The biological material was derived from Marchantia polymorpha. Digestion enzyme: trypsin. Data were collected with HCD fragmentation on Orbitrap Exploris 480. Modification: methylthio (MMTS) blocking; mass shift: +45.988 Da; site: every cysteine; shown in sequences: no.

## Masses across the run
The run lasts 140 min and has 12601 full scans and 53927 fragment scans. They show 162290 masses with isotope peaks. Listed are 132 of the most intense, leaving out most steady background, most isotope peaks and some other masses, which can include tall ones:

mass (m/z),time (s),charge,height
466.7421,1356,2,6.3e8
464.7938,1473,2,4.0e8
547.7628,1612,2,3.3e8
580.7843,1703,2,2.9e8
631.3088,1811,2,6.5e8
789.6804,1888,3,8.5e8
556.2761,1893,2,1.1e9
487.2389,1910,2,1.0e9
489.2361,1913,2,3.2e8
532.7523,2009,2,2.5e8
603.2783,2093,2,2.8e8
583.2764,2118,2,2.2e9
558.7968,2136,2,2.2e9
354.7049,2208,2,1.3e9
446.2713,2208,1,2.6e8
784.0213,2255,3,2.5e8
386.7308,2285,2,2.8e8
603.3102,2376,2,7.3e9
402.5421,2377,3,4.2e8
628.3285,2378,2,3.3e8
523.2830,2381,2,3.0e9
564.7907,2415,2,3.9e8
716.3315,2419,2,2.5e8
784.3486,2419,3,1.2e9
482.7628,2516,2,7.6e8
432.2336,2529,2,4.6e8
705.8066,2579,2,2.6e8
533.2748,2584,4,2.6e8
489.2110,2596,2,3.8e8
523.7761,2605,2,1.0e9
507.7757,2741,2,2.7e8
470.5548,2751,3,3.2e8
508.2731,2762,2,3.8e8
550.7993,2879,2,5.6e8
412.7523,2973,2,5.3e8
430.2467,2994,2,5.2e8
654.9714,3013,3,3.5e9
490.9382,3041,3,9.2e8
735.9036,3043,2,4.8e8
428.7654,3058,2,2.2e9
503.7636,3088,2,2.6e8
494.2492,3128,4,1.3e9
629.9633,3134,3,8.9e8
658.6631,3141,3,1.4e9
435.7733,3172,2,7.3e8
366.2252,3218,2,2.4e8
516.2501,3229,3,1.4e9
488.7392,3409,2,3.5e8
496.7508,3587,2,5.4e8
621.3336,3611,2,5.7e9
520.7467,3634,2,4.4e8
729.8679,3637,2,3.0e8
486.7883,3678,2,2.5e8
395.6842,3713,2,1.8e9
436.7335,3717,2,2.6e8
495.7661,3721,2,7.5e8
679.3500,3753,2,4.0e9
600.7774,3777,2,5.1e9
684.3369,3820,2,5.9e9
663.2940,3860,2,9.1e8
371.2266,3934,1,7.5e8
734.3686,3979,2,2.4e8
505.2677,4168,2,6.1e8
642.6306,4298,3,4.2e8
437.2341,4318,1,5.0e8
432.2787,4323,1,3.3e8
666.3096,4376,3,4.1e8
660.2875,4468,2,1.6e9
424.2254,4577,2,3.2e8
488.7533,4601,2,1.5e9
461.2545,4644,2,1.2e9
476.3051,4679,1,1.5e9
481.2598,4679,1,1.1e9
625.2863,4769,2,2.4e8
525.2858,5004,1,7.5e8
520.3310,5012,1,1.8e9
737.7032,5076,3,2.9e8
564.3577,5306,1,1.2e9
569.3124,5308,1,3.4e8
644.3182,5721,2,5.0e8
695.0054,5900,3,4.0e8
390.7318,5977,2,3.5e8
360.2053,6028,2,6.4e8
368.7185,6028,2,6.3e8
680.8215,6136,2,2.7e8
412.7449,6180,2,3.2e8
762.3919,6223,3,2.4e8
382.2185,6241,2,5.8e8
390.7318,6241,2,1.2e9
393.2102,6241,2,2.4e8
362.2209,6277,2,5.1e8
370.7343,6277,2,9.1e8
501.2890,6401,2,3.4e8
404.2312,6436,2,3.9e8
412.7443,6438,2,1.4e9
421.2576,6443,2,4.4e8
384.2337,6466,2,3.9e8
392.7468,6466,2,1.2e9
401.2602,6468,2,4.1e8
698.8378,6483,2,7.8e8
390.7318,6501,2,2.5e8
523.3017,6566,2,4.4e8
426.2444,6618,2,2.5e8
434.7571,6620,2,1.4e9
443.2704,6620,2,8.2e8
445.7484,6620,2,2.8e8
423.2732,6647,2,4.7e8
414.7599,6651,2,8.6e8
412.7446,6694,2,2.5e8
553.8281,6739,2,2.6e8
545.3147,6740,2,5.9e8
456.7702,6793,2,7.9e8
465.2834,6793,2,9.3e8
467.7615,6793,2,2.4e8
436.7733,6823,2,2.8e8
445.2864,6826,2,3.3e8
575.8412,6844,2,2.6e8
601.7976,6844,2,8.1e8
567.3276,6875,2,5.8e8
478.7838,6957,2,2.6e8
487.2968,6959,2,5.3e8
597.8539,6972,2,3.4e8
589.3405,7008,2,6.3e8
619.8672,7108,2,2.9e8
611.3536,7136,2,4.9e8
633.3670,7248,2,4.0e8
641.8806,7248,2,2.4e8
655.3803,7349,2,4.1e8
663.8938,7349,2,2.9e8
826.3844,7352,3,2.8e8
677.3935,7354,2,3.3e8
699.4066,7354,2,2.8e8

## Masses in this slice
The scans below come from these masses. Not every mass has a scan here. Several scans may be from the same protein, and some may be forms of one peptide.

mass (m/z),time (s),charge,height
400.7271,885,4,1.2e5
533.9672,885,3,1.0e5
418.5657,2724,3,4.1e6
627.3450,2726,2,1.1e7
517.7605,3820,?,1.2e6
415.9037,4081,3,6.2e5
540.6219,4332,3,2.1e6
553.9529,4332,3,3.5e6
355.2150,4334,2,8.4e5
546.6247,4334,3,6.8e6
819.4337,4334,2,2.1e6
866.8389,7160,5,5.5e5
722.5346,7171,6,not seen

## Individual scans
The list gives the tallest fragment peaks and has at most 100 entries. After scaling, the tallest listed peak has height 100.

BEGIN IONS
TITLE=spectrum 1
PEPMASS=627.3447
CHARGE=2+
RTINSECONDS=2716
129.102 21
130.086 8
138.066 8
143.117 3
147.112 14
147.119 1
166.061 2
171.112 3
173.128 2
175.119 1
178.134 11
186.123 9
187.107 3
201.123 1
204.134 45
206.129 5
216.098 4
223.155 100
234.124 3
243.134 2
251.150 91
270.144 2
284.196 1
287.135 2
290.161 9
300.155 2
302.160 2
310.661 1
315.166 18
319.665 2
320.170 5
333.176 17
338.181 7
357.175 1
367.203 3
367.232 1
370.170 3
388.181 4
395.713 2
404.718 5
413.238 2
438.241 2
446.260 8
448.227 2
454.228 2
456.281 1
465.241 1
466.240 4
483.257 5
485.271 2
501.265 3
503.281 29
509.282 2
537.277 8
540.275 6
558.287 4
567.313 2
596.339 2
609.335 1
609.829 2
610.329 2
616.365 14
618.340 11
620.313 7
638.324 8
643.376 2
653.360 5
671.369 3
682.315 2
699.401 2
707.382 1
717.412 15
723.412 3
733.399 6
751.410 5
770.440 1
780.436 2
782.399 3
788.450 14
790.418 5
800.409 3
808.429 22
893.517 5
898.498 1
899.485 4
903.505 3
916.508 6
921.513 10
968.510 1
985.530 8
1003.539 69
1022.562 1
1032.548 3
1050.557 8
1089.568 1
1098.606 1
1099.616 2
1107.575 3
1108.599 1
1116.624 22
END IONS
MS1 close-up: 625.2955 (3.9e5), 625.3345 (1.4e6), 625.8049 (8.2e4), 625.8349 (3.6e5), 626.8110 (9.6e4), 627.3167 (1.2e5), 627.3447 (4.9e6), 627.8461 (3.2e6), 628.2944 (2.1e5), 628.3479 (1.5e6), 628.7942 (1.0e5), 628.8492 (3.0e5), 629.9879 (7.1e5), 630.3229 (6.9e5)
Sequence: HLSQATLGLEGK, very strong
Source protein: FK506-binding protein (Mp_5g18010, A0AAF6BJJ2)
Annotation:
147.11	y1
204.13	y2
333.18	y3
446.26	y4
503.28	y5
616.37	y6
717.41	y7
788.45	y8
916.51	y9
1003.54	y10
1116.62	y11
251.15	b2
338.18	b3
466.24	b4
537.28	b5
638.32	b6
319.67	b6++
751.41	b7
808.43	b8
404.72	b8++
921.51	b9
1050.56	b10
1107.58	b11
129.10	y1-H2O
130.09	y1-NH3
186.12	y2-H2O
187.11	y2-NH3
315.17	y3-H2O
485.27	y5-H2O
699.40	y7-H2O
770.44	y8-H2O
898.50	y9-H2O
899.49	y9-NH3
985.53	y10-H2O
1098.61	y11-H2O
320.17	b3-H2O
448.23	b4-H2O
620.31	b6-H2O
310.66	b6-H2O++
733.40	b7-H2O
367.20	b7-H2O++
790.42	b8-H2O
395.71	b8-H2O++
903.51	b9-H2O
1032.55	b10-H2O
1089.57	b11-H2O
223.16	a2
509.28	a5
610.33	a6
723.41	a7
780.44	a8
893.52	a9
1022.56	a10
618.34	p-H2O++
143.12	internal-LG-CO
171.11	internal-LG
173.13	internal-LS-CO
201.12	internal-LS
216.10	internal-SQ
243.13	internal-LE
284.20	internal-LGL
287.14	internal-SQA
300.16	internal-GLE
357.18	internal-GLEG
388.18	internal-SQAT
413.24	internal-LGLE
1099.62	y11-H2O isotope

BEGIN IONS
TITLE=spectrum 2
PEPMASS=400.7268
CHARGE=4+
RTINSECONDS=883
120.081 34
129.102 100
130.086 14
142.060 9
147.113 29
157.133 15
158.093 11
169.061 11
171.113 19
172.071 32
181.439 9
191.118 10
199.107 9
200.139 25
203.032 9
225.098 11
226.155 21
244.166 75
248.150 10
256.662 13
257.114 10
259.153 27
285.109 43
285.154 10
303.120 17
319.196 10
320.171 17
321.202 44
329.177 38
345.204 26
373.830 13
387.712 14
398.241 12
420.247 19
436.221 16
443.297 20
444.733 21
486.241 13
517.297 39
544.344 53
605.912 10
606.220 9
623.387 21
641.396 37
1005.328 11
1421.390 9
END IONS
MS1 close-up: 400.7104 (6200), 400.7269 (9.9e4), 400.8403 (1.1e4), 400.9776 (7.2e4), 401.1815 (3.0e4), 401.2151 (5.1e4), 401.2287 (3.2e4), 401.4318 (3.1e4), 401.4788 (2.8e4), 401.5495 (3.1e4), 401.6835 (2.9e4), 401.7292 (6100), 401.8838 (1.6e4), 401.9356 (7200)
Sequence: KKM[Oxidation]EALGNAPTAKPK, very strong
Source protein: FK506-binding protein (Mp_5g18010, A0AAF6BJJ2)
Annotation:
147.11	y1
244.17	y2
443.30	y4
544.34	y5
641.40	y6
321.20	y6++
129.10	b2++
387.71	b7++
444.73	b8++
130.09	y1-NH3
226.16	y2-H2O
623.39	y6-H2O
436.22	b8-NH3++
171.11	internal-LG
172.07	internal-GN
199.11	internal-PT
200.14	internal-AK
285.15	internal-LGN
398.24	internal-PTAK

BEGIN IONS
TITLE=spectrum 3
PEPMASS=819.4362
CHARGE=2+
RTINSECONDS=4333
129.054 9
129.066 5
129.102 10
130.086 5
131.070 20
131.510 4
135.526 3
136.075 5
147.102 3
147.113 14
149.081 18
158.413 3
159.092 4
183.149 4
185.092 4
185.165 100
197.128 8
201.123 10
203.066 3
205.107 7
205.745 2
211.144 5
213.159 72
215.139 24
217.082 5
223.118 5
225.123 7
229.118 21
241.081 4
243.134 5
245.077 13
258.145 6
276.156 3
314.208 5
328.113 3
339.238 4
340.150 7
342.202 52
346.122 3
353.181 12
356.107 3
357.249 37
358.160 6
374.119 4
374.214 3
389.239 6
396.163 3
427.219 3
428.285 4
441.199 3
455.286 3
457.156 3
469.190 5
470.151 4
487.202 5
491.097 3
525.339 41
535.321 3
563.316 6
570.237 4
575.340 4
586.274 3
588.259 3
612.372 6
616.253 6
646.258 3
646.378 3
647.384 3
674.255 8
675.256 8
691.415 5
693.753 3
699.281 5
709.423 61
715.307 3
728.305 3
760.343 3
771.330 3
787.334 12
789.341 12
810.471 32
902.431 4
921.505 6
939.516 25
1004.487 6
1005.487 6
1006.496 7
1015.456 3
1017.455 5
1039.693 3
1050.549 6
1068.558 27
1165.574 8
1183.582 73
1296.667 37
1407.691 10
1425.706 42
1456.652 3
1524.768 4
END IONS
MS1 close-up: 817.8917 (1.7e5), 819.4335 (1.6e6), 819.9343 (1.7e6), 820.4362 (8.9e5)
Sequence: IVEIDEETPSPAPLK, very strong
Source protein: FK506-binding protein (Mp_5g18010, A0AAF6BJJ2)
Annotation:
147.11	y1
357.25	y3
428.29	y4
525.34	y5
612.37	y6
709.42	y7
810.47	y8
939.52	y9
1068.56	y10
1183.58	y11
1296.67	y12
1425.71	y13
1524.77	y14
213.16	b2
342.20	b3
455.29	b4
129.10	y1-H2O
130.09	y1-NH3
339.24	y3-H2O
691.42	y7-H2O
921.51	y9-H2O
1050.55	y10-H2O
1165.57	y11-H2O
1407.69	y13-H2O
185.17	a2
314.21	a3
183.15	internal-PL-CO
185.09	internal-PS
201.12	internal-VE-CO
211.14	internal-PL
215.14	internal-EI-CO
217.08	internal-DE-CO
225.12	internal-EI-H2O
229.12	internal-VE
243.13	internal-EI
245.08	internal-DE
340.15	internal-EID-H2O
353.18	internal-PSPA
356.11	internal-DEE-H2O
358.16	internal-EID
374.12	internal-DEE
487.20	internal-EIDE
563.32	internal-PSPAPL

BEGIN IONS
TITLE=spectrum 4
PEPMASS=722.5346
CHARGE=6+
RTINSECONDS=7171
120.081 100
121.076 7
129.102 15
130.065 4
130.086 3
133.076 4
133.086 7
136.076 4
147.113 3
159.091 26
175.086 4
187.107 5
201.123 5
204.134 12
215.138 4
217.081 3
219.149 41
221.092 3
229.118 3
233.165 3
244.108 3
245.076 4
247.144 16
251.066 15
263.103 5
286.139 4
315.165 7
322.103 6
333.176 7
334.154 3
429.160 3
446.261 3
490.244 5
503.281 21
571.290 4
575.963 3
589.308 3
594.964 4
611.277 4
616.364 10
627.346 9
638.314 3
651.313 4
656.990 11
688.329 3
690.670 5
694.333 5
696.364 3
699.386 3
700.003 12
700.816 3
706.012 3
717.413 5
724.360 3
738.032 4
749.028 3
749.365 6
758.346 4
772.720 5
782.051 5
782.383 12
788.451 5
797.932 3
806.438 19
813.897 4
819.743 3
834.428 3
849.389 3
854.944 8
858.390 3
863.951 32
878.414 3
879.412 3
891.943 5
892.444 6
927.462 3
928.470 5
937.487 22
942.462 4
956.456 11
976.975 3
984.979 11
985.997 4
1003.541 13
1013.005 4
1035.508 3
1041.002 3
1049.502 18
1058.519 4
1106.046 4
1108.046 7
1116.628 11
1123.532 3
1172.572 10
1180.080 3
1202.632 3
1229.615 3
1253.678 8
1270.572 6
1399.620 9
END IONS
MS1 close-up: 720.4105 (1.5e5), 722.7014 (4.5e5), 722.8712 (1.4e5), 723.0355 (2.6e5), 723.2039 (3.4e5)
Relative to scan 1, the neutral mass is about 3076.49 Da heavier. Recurring here: scan 1's y3, y4, y5, y6, y7, y8, y10 and y11.
Sequence: VFWGVEVKPGKPHTHSPSEDELFDGSTLHLSQATLGLEGK, very strong
Source protein: FK506-binding protein (Mp_5g18010, A0AAF6BJJ2)
Annotation:
147.11	y1
204.13	y2
333.18	y3
446.26	y4
503.28	y5
616.36	y6
717.41	y7
788.45	y8
1003.54	y10
1116.63	y11
1253.68	y12
627.35	y12++
806.44	y16++
863.95	y17++
937.49	y18++
247.14	b2
490.24	b4
589.31	b5
1108.05	b20++
1172.57	b21++
782.05	b21+++
819.74	b22+++
129.10	y1-H2O
130.09	y1-NH3
187.11	y2-NH3
315.17	y3-H2O
797.93	y16-NH3++
854.94	y17-H2O++
219.15	a2
201.12	internal-LS
215.14	internal-TL
217.08	internal-SE
229.12	internal-VE
244.11	internal-WG
245.08	internal-ED
263.10	internal-FD
286.14	internal-GVE
334.15	internal-FW
429.16	internal-PSED
120.08	Imm-F
159.09	Imm-W
782.38	b21+++ isotope

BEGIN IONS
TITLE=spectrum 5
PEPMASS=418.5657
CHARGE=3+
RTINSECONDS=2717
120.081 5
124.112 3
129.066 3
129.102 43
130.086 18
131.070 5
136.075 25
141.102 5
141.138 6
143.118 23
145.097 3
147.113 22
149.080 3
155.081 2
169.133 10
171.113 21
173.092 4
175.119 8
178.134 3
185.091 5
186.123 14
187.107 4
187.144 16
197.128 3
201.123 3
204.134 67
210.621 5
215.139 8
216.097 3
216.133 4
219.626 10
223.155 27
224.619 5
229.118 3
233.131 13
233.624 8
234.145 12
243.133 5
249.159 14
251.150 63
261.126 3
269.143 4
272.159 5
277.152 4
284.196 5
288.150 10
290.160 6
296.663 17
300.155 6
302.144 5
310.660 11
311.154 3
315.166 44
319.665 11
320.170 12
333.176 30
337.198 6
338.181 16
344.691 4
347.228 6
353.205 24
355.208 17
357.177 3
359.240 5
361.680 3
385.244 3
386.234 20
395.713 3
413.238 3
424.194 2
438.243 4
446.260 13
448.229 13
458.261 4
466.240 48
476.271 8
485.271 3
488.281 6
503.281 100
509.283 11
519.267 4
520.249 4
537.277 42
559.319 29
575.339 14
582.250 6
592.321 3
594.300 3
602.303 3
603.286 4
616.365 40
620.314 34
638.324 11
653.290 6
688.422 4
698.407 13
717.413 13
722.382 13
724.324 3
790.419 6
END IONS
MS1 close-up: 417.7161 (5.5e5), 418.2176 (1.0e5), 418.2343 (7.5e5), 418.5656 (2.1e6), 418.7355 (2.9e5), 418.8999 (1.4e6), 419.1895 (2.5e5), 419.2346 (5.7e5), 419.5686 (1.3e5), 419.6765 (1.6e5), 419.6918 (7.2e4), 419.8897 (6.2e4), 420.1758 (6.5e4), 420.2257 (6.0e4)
Same neutral mass as scan 1, at another charge and at about the same time. Recurring here: that scan's b6++, y1, y2, y3, y4, y5, y6 and y7.
Sequence: HLSQATLGLEGK, very strong
Source protein: FK506-binding protein (Mp_5g18010, A0AAF6BJJ2)
Annotation:
147.11	y1
204.13	y2
333.18	y3
446.26	y4
503.28	y5
616.37	y6
717.41	y7
251.15	b2
338.18	b3
466.24	b4
233.62	b4++
537.28	b5
269.14	b5++
638.32	b6
319.67	b6++
129.10	y1-H2O
130.09	y1-NH3
186.12	y2-H2O
187.11	y2-NH3
315.17	y3-H2O
485.27	y5-H2O
320.17	b3-H2O
448.23	b4-H2O
224.62	b4-H2O++
519.27	b5-H2O
520.25	b5-NH3
620.31	b6-H2O
310.66	b6-H2O++
311.15	b6-NH3++
790.42	b8-H2O
395.71	b8-H2O++
223.16	a2
438.24	a4
509.28	a5
143.12	internal-LG-CO
145.10	internal-AT-CO
155.08	internal-AT-H2O
171.11	internal-LG
173.09	internal-AT
187.14	internal-TL-CO
197.13	internal-TL-H2O
201.12	internal-LS
215.14	internal-TL
216.10	internal-SQ
243.13	internal-LE
272.16	internal-TLG
284.20	internal-LGL
300.16	internal-GLE
357.18	internal-GLEG
385.24	internal-TLGL
413.24	internal-LGLE

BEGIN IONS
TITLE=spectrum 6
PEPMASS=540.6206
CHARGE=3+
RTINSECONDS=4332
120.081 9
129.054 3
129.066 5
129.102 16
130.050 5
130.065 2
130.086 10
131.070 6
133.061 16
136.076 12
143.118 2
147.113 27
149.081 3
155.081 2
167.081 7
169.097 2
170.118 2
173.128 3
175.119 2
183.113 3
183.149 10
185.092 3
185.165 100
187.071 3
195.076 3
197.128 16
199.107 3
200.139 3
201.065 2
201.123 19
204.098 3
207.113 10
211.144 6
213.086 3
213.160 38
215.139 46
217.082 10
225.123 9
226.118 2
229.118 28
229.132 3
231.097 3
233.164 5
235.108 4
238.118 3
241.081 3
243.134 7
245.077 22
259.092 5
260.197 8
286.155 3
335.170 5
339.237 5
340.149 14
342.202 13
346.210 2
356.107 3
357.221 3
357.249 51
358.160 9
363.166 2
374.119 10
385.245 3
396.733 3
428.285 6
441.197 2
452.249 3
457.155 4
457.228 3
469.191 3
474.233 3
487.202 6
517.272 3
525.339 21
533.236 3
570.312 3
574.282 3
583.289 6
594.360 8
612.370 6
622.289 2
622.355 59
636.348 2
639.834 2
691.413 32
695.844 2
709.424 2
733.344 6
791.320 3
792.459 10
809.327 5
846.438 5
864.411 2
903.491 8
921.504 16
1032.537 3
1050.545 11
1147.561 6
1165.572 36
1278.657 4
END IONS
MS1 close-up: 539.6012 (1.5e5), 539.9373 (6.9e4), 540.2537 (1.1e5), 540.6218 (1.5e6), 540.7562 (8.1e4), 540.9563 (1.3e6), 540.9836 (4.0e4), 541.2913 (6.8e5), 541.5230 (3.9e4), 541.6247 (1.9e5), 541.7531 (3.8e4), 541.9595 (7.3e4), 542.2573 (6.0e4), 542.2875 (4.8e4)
Sequence: no confident match

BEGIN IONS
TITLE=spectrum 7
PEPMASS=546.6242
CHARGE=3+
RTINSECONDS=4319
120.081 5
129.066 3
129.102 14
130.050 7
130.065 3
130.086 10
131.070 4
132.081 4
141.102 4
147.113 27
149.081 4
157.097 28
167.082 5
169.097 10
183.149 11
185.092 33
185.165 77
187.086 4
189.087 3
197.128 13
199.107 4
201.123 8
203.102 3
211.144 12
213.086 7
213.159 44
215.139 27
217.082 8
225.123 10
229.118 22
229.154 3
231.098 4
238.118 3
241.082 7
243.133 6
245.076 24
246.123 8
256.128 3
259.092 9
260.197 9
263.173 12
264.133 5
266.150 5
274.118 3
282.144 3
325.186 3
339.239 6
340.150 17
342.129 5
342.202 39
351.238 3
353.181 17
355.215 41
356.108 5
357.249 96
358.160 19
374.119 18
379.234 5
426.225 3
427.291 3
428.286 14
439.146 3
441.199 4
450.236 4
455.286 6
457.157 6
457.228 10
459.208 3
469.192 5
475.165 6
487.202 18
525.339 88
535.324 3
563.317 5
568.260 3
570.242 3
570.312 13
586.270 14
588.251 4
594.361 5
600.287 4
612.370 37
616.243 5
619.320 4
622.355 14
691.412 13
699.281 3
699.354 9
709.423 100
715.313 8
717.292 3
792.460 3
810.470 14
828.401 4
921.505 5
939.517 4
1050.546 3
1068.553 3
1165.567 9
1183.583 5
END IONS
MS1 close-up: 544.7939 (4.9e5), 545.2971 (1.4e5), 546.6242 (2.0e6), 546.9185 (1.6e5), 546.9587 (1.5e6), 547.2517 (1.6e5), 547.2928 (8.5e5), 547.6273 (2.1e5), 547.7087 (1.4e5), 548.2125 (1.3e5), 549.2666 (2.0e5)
The same neutral mass as scan 3, at another charge and at about the same time. Recurring here: that scan's y4, y5, y6, y7, y8, y9, y10 and y11.
Sequence: IVEIDEETPSPAPLK, very strong
Source protein: FK506-binding protein (Mp_5g18010, A0AAF6BJJ2)
Annotation:
147.11	y1
260.20	y2
357.25	y3
428.29	y4
525.34	y5
263.17	y5++
612.37	y6
709.42	y7
355.22	y7++
810.47	y8
939.52	y9
1068.55	y10
1183.58	y11
213.16	b2
342.20	b3
455.29	b4
570.31	b5
699.35	b6
828.40	b7
129.10	y1-H2O
130.09	y1-NH3
339.24	y3-H2O
594.36	y6-H2O
691.41	y7-H2O
792.46	y8-H2O
921.51	y9-H2O
1050.55	y10-H2O
1165.57	y11-H2O
185.17	a2
427.29	a4
141.10	internal-PA-CO
157.10	internal-PS-CO
167.08	internal-PS-H2O
169.10	internal-PA
183.15	internal-PL-CO
185.09	internal-PS
199.11	internal-TP
201.12	internal-VE-CO
203.10	internal-ET-CO
211.14	internal-PL
213.09	internal-ET-H2O
215.14	internal-EI-CO
217.08	internal-DE-CO
225.12	internal-EI-H2O
229.12	internal-VE
231.10	internal-ET
238.12	internal-SPA-H2O
241.08	internal-EE-H2O
243.13	internal-EI
245.08	internal-DE
256.13	internal-SPA
259.09	internal-EE
264.13	internal-PSP-H2O
266.15	internal-PAP
282.14	internal-PSP
340.15	internal-EID-H2O
353.18	internal-PSPA
356.11	internal-DEE-H2O
358.16	internal-EID
374.12	internal-DEE
379.23	internal-PAPL
450.24	internal-PSPAP
457.23	internal-VEID
475.17	internal-DEET
487.20	internal-EIDE
563.32	internal-PSPAPL

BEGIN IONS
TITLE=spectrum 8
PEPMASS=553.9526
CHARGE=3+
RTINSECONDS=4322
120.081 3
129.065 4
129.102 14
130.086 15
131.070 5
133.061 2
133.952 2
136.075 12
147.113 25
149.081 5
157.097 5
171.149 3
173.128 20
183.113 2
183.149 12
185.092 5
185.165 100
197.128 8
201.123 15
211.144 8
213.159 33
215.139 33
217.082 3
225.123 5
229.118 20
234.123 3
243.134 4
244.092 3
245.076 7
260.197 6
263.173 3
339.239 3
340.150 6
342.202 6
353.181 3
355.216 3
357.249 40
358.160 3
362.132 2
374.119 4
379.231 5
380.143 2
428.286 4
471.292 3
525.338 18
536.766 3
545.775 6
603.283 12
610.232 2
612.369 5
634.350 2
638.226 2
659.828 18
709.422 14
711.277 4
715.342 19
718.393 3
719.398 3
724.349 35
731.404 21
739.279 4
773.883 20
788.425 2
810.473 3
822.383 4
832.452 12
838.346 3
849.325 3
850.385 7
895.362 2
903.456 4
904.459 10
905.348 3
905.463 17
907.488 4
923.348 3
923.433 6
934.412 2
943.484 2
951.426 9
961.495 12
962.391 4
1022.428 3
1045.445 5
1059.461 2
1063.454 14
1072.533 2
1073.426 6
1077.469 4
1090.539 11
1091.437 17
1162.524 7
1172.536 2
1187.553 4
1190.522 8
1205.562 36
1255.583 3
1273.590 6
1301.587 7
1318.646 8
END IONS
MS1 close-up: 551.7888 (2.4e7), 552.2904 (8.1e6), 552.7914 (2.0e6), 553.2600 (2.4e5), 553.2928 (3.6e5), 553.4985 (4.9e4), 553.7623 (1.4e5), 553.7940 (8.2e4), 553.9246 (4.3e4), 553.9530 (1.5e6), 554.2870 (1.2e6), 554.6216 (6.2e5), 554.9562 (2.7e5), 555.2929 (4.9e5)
Compared with scan 3, the neutral mass is about 21.98 Da heavier. Recurring here: scan 3's b3, y1, y3, y4, y5, y6, y7 and y8. Shifted by that mass: that scan's y9 to 961.50, y10 to 1090.54, y11 to 1205.56, y12 to 1318.65.
Sequence: IVEIDEETPSPAPLK plus a sodium ion in place of a proton (+21.982 Da), site not determined, strong
Source protein: FK506-binding protein (Mp_5g18010, A0AAF6BJJ2)
Annotation:
147.11	y1
260.20	y2
357.25	y3
428.29	y4
525.34	y5
263.17	y5++
612.37	y6
709.42	y7
355.22	y7++
810.47	y8
961.50	y9
1090.54	y10
545.78	y10++
1205.56	y11
603.28	y11++
1318.65	y12
659.83	y12++
724.35	y13++
773.88	y14++
213.16	b2
342.20	b3
850.39	b7
951.43	b8
129.10	y1-H2O
130.09	y1-NH3
339.24	y3-H2O
943.48	y9-H2O
1072.53	y10-H2O
536.77	y10-H2O++
1187.55	y11-H2O
715.34	y13-H2O++
185.17	a2
822.38	a7
923.43	a8
157.10	internal-PS-CO
183.15	internal-PL-CO
185.09	internal-PS
201.12	internal-VE-CO
211.14	internal-PL
215.14	internal-EI-CO
217.08	internal-DE-CO
225.12	internal-EI-H2O
229.12	internal-VE
243.13	internal-EI
245.08	internal-DE
340.15	internal-EID-H2O
353.18	internal-PSPA
358.16	internal-EID
379.23	internal-PAPL

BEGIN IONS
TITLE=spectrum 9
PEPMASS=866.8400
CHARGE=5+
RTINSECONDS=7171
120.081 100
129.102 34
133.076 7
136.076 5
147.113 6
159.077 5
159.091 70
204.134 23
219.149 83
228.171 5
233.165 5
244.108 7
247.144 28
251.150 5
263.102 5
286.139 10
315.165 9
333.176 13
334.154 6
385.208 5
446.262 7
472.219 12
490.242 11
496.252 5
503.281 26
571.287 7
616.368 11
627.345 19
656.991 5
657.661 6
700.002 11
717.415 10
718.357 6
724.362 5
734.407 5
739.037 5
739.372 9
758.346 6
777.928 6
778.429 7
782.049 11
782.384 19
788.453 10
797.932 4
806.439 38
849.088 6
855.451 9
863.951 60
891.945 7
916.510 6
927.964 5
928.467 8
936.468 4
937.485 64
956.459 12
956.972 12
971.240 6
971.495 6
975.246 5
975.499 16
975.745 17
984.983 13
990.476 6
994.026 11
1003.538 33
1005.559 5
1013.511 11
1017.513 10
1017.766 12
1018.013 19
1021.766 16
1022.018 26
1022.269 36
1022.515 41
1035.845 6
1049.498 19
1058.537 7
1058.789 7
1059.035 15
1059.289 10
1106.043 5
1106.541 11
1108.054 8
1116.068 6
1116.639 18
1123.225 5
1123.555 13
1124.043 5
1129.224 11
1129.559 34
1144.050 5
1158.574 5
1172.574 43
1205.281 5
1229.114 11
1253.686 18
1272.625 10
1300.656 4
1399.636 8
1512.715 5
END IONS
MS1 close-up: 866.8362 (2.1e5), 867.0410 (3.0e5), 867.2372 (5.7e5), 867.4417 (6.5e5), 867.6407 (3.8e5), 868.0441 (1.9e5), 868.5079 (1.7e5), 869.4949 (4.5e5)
Same neutral mass as scan 4, in a different charge state and at about the same time. Shared peaks include scan 4's y8, y10, y11, y12, y12++, y16++, y17++ and y18++.
Sequence: VFWGVEVKPGKPHTHSPSEDELFDGSTLHLSQATLGLEGK, very strong
Source protein: FK506-binding protein (Mp_5g18010, A0AAF6BJJ2)
Annotation:
147.11	y1
204.13	y2
333.18	y3
446.26	y4
503.28	y5
616.37	y6
717.42	y7
788.45	y8
916.51	y9
1003.54	y10
1116.64	y11
1253.69	y12
627.35	y12++
734.41	y14++
777.93	y15++
806.44	y16++
863.95	y17++
937.49	y18++
994.03	y19++
1058.54	y20++
1116.07	y21++
1272.63	y24++
1129.22	y32+++
247.14	b2
490.24	b4
718.36	b6
1108.05	b20++
739.04	b20+++
1172.57	b21++
782.05	b21+++
1229.11	b22++
129.10	y1-H2O
315.17	y3-H2O
797.93	y16-NH3++
219.15	a2
228.17	internal-VK
244.11	internal-WG
251.15	internal-LH
263.10	internal-FD
286.14	internal-GVE
334.15	internal-FW
385.21	internal-GVEV
472.22	internal-WGVE
120.08	Imm-F
159.09	Imm-W
739.37	b20+++ isotope
778.43	y15++ isotope
782.38	b21+++ isotope
1059.04	y20++ isotope
1129.56	y32+++ isotope

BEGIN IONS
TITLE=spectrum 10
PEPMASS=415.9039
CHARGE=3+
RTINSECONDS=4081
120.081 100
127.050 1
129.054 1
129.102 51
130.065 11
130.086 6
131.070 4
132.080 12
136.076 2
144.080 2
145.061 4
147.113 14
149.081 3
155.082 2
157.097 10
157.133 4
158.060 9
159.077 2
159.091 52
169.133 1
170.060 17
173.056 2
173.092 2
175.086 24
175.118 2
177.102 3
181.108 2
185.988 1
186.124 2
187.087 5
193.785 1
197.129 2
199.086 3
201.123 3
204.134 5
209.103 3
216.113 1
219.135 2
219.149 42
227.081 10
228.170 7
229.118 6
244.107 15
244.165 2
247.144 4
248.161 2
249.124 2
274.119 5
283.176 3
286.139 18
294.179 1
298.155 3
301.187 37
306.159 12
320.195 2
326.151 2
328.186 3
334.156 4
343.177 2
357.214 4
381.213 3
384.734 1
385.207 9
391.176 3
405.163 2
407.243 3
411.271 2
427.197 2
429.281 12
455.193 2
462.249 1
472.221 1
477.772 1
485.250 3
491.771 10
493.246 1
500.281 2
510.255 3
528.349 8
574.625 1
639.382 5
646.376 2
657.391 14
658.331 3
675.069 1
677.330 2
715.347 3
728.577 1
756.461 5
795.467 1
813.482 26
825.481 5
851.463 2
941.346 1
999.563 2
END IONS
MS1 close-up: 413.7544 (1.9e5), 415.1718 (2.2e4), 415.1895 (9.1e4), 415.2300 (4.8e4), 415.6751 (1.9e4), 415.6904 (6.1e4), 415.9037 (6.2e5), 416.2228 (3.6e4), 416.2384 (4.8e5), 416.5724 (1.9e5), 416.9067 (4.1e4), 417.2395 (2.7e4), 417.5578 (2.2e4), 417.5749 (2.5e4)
Compared with scan 9, the neutral mass is about 3084.47 Da lighter. Shared peaks include scan 9's b2, y1 and y2.
Sequence: VFWGVEVKPGK, very strong
Source protein: FK506-binding protein (Mp_5g18010, A0AAF6BJJ2)
Annotation:
147.11	y1
204.13	y2
301.19	y3
429.28	y4
528.35	y5
657.39	y6
756.46	y7
813.48	y8
407.24	y8++
999.56	y9
500.28	y9++
247.14	b2
129.10	y1-H2O
130.09	y1-NH3
186.12	y2-H2O
283.18	y3-H2O
411.27	y4-H2O
639.38	y6-H2O
320.20	y6-H2O++
795.47	y8-H2O
491.77	y9-NH3++
219.15	a2
155.08	internal-PG
157.10	internal-GV
201.12	internal-VE-CO
216.11	internal-WG-CO
228.17	internal-VK
229.12	internal-VE
244.11	internal-WG
286.14	internal-GVE
306.16	internal-FW-CO
328.19	internal-VEV
334.16	internal-FW
343.18	internal-WGV
357.21	internal-EVK
385.21	internal-GVEV
391.18	internal-FWG
472.22	internal-WGVE
120.08	Imm-F
159.09	Imm-W

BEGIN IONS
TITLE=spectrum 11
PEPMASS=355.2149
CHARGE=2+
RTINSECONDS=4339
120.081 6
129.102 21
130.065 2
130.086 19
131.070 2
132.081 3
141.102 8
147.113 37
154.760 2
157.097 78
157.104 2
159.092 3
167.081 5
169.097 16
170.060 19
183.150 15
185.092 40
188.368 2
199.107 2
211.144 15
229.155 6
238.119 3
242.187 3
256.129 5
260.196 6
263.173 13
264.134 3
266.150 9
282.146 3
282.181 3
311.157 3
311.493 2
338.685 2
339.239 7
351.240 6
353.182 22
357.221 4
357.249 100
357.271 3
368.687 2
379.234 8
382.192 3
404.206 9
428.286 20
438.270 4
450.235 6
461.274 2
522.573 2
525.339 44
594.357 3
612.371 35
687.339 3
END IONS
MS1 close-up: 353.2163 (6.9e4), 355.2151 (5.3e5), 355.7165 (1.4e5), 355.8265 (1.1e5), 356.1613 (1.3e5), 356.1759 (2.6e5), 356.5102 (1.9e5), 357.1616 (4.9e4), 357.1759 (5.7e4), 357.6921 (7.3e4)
Compared with scan 7, the neutral mass is about 928.44 Da lighter. The two peak together, so the shorter may have broken off the longer in the ion source. Recurring here: scan 7's y1, y2, y3, y4, y5, y5++ and y6.
Sequence: PSPAPLK, very strong
Source protein: FK506-binding protein (Mp_5g18010, A0AAF6BJJ2)
Annotation:
147.11	y1
260.20	y2
357.25	y3
428.29	y4
525.34	y5
263.17	y5++
612.37	y6
185.09	b2
282.15	b3
353.18	b4
450.24	b5
129.10	y1-H2O
130.09	y1-NH3
242.19	y2-H2O
339.24	y3-H2O
594.36	y6-H2O
167.08	b2-H2O
264.13	b3-H2O
157.10	a2
141.10	internal-PA-CO
169.10	internal-PA
183.15	internal-PL-CO
211.14	internal-PL
238.12	internal-SPA-H2O
256.13	internal-SPA
266.15	internal-PAP
282.18	internal-APL
379.23	internal-PAPL

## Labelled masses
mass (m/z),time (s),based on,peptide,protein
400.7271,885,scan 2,KKM[Oxidation]EALGNAPTAKPK,FK506-binding protein (A0AAF6BJJ2)
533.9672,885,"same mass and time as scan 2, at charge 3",KKM[Oxidation]EALGNAPTAKPK,FK506-binding protein (A0AAF6BJJ2)
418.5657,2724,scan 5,HLSQATLGLEGK,FK506-binding protein (A0AAF6BJJ2)
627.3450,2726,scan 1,HLSQATLGLEGK,FK506-binding protein (A0AAF6BJJ2)
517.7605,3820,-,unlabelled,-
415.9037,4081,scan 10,VFWGVEVKPGK,FK506-binding protein (A0AAF6BJJ2)
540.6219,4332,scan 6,unlabelled,-
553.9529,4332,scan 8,"IVEIDEETPSPAPLK and a sodium ion in place of a proton (+21.982 Da), position not fixed by the fragments",FK506-binding protein (A0AAF6BJJ2)
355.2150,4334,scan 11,PSPAPLK,FK506-binding protein (A0AAF6BJJ2)
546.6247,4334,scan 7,IVEIDEETPSPAPLK,FK506-binding protein (A0AAF6BJJ2)
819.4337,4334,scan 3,IVEIDEETPSPAPLK,FK506-binding protein (A0AAF6BJJ2)
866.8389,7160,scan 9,VFWGVEVKPGKPHTHSPSEDELFDGSTLHLSQATLGLEGK,FK506-binding protein (A0AAF6BJJ2)
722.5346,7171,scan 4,VFWGVEVKPGKPHTHSPSEDELFDGSTLHLSQATLGLEGK,FK506-binding protein (A0AAF6BJJ2)

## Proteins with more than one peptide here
- Scans 1, 2, 3, 4, 5, 7, 8, 9, 10 and 11: 6 peptides of FK506-binding protein (Mp_5g18010, A0AAF6BJJ2). These scans cover residues 2-41, 143-157 and 178-192 of its 447 residues.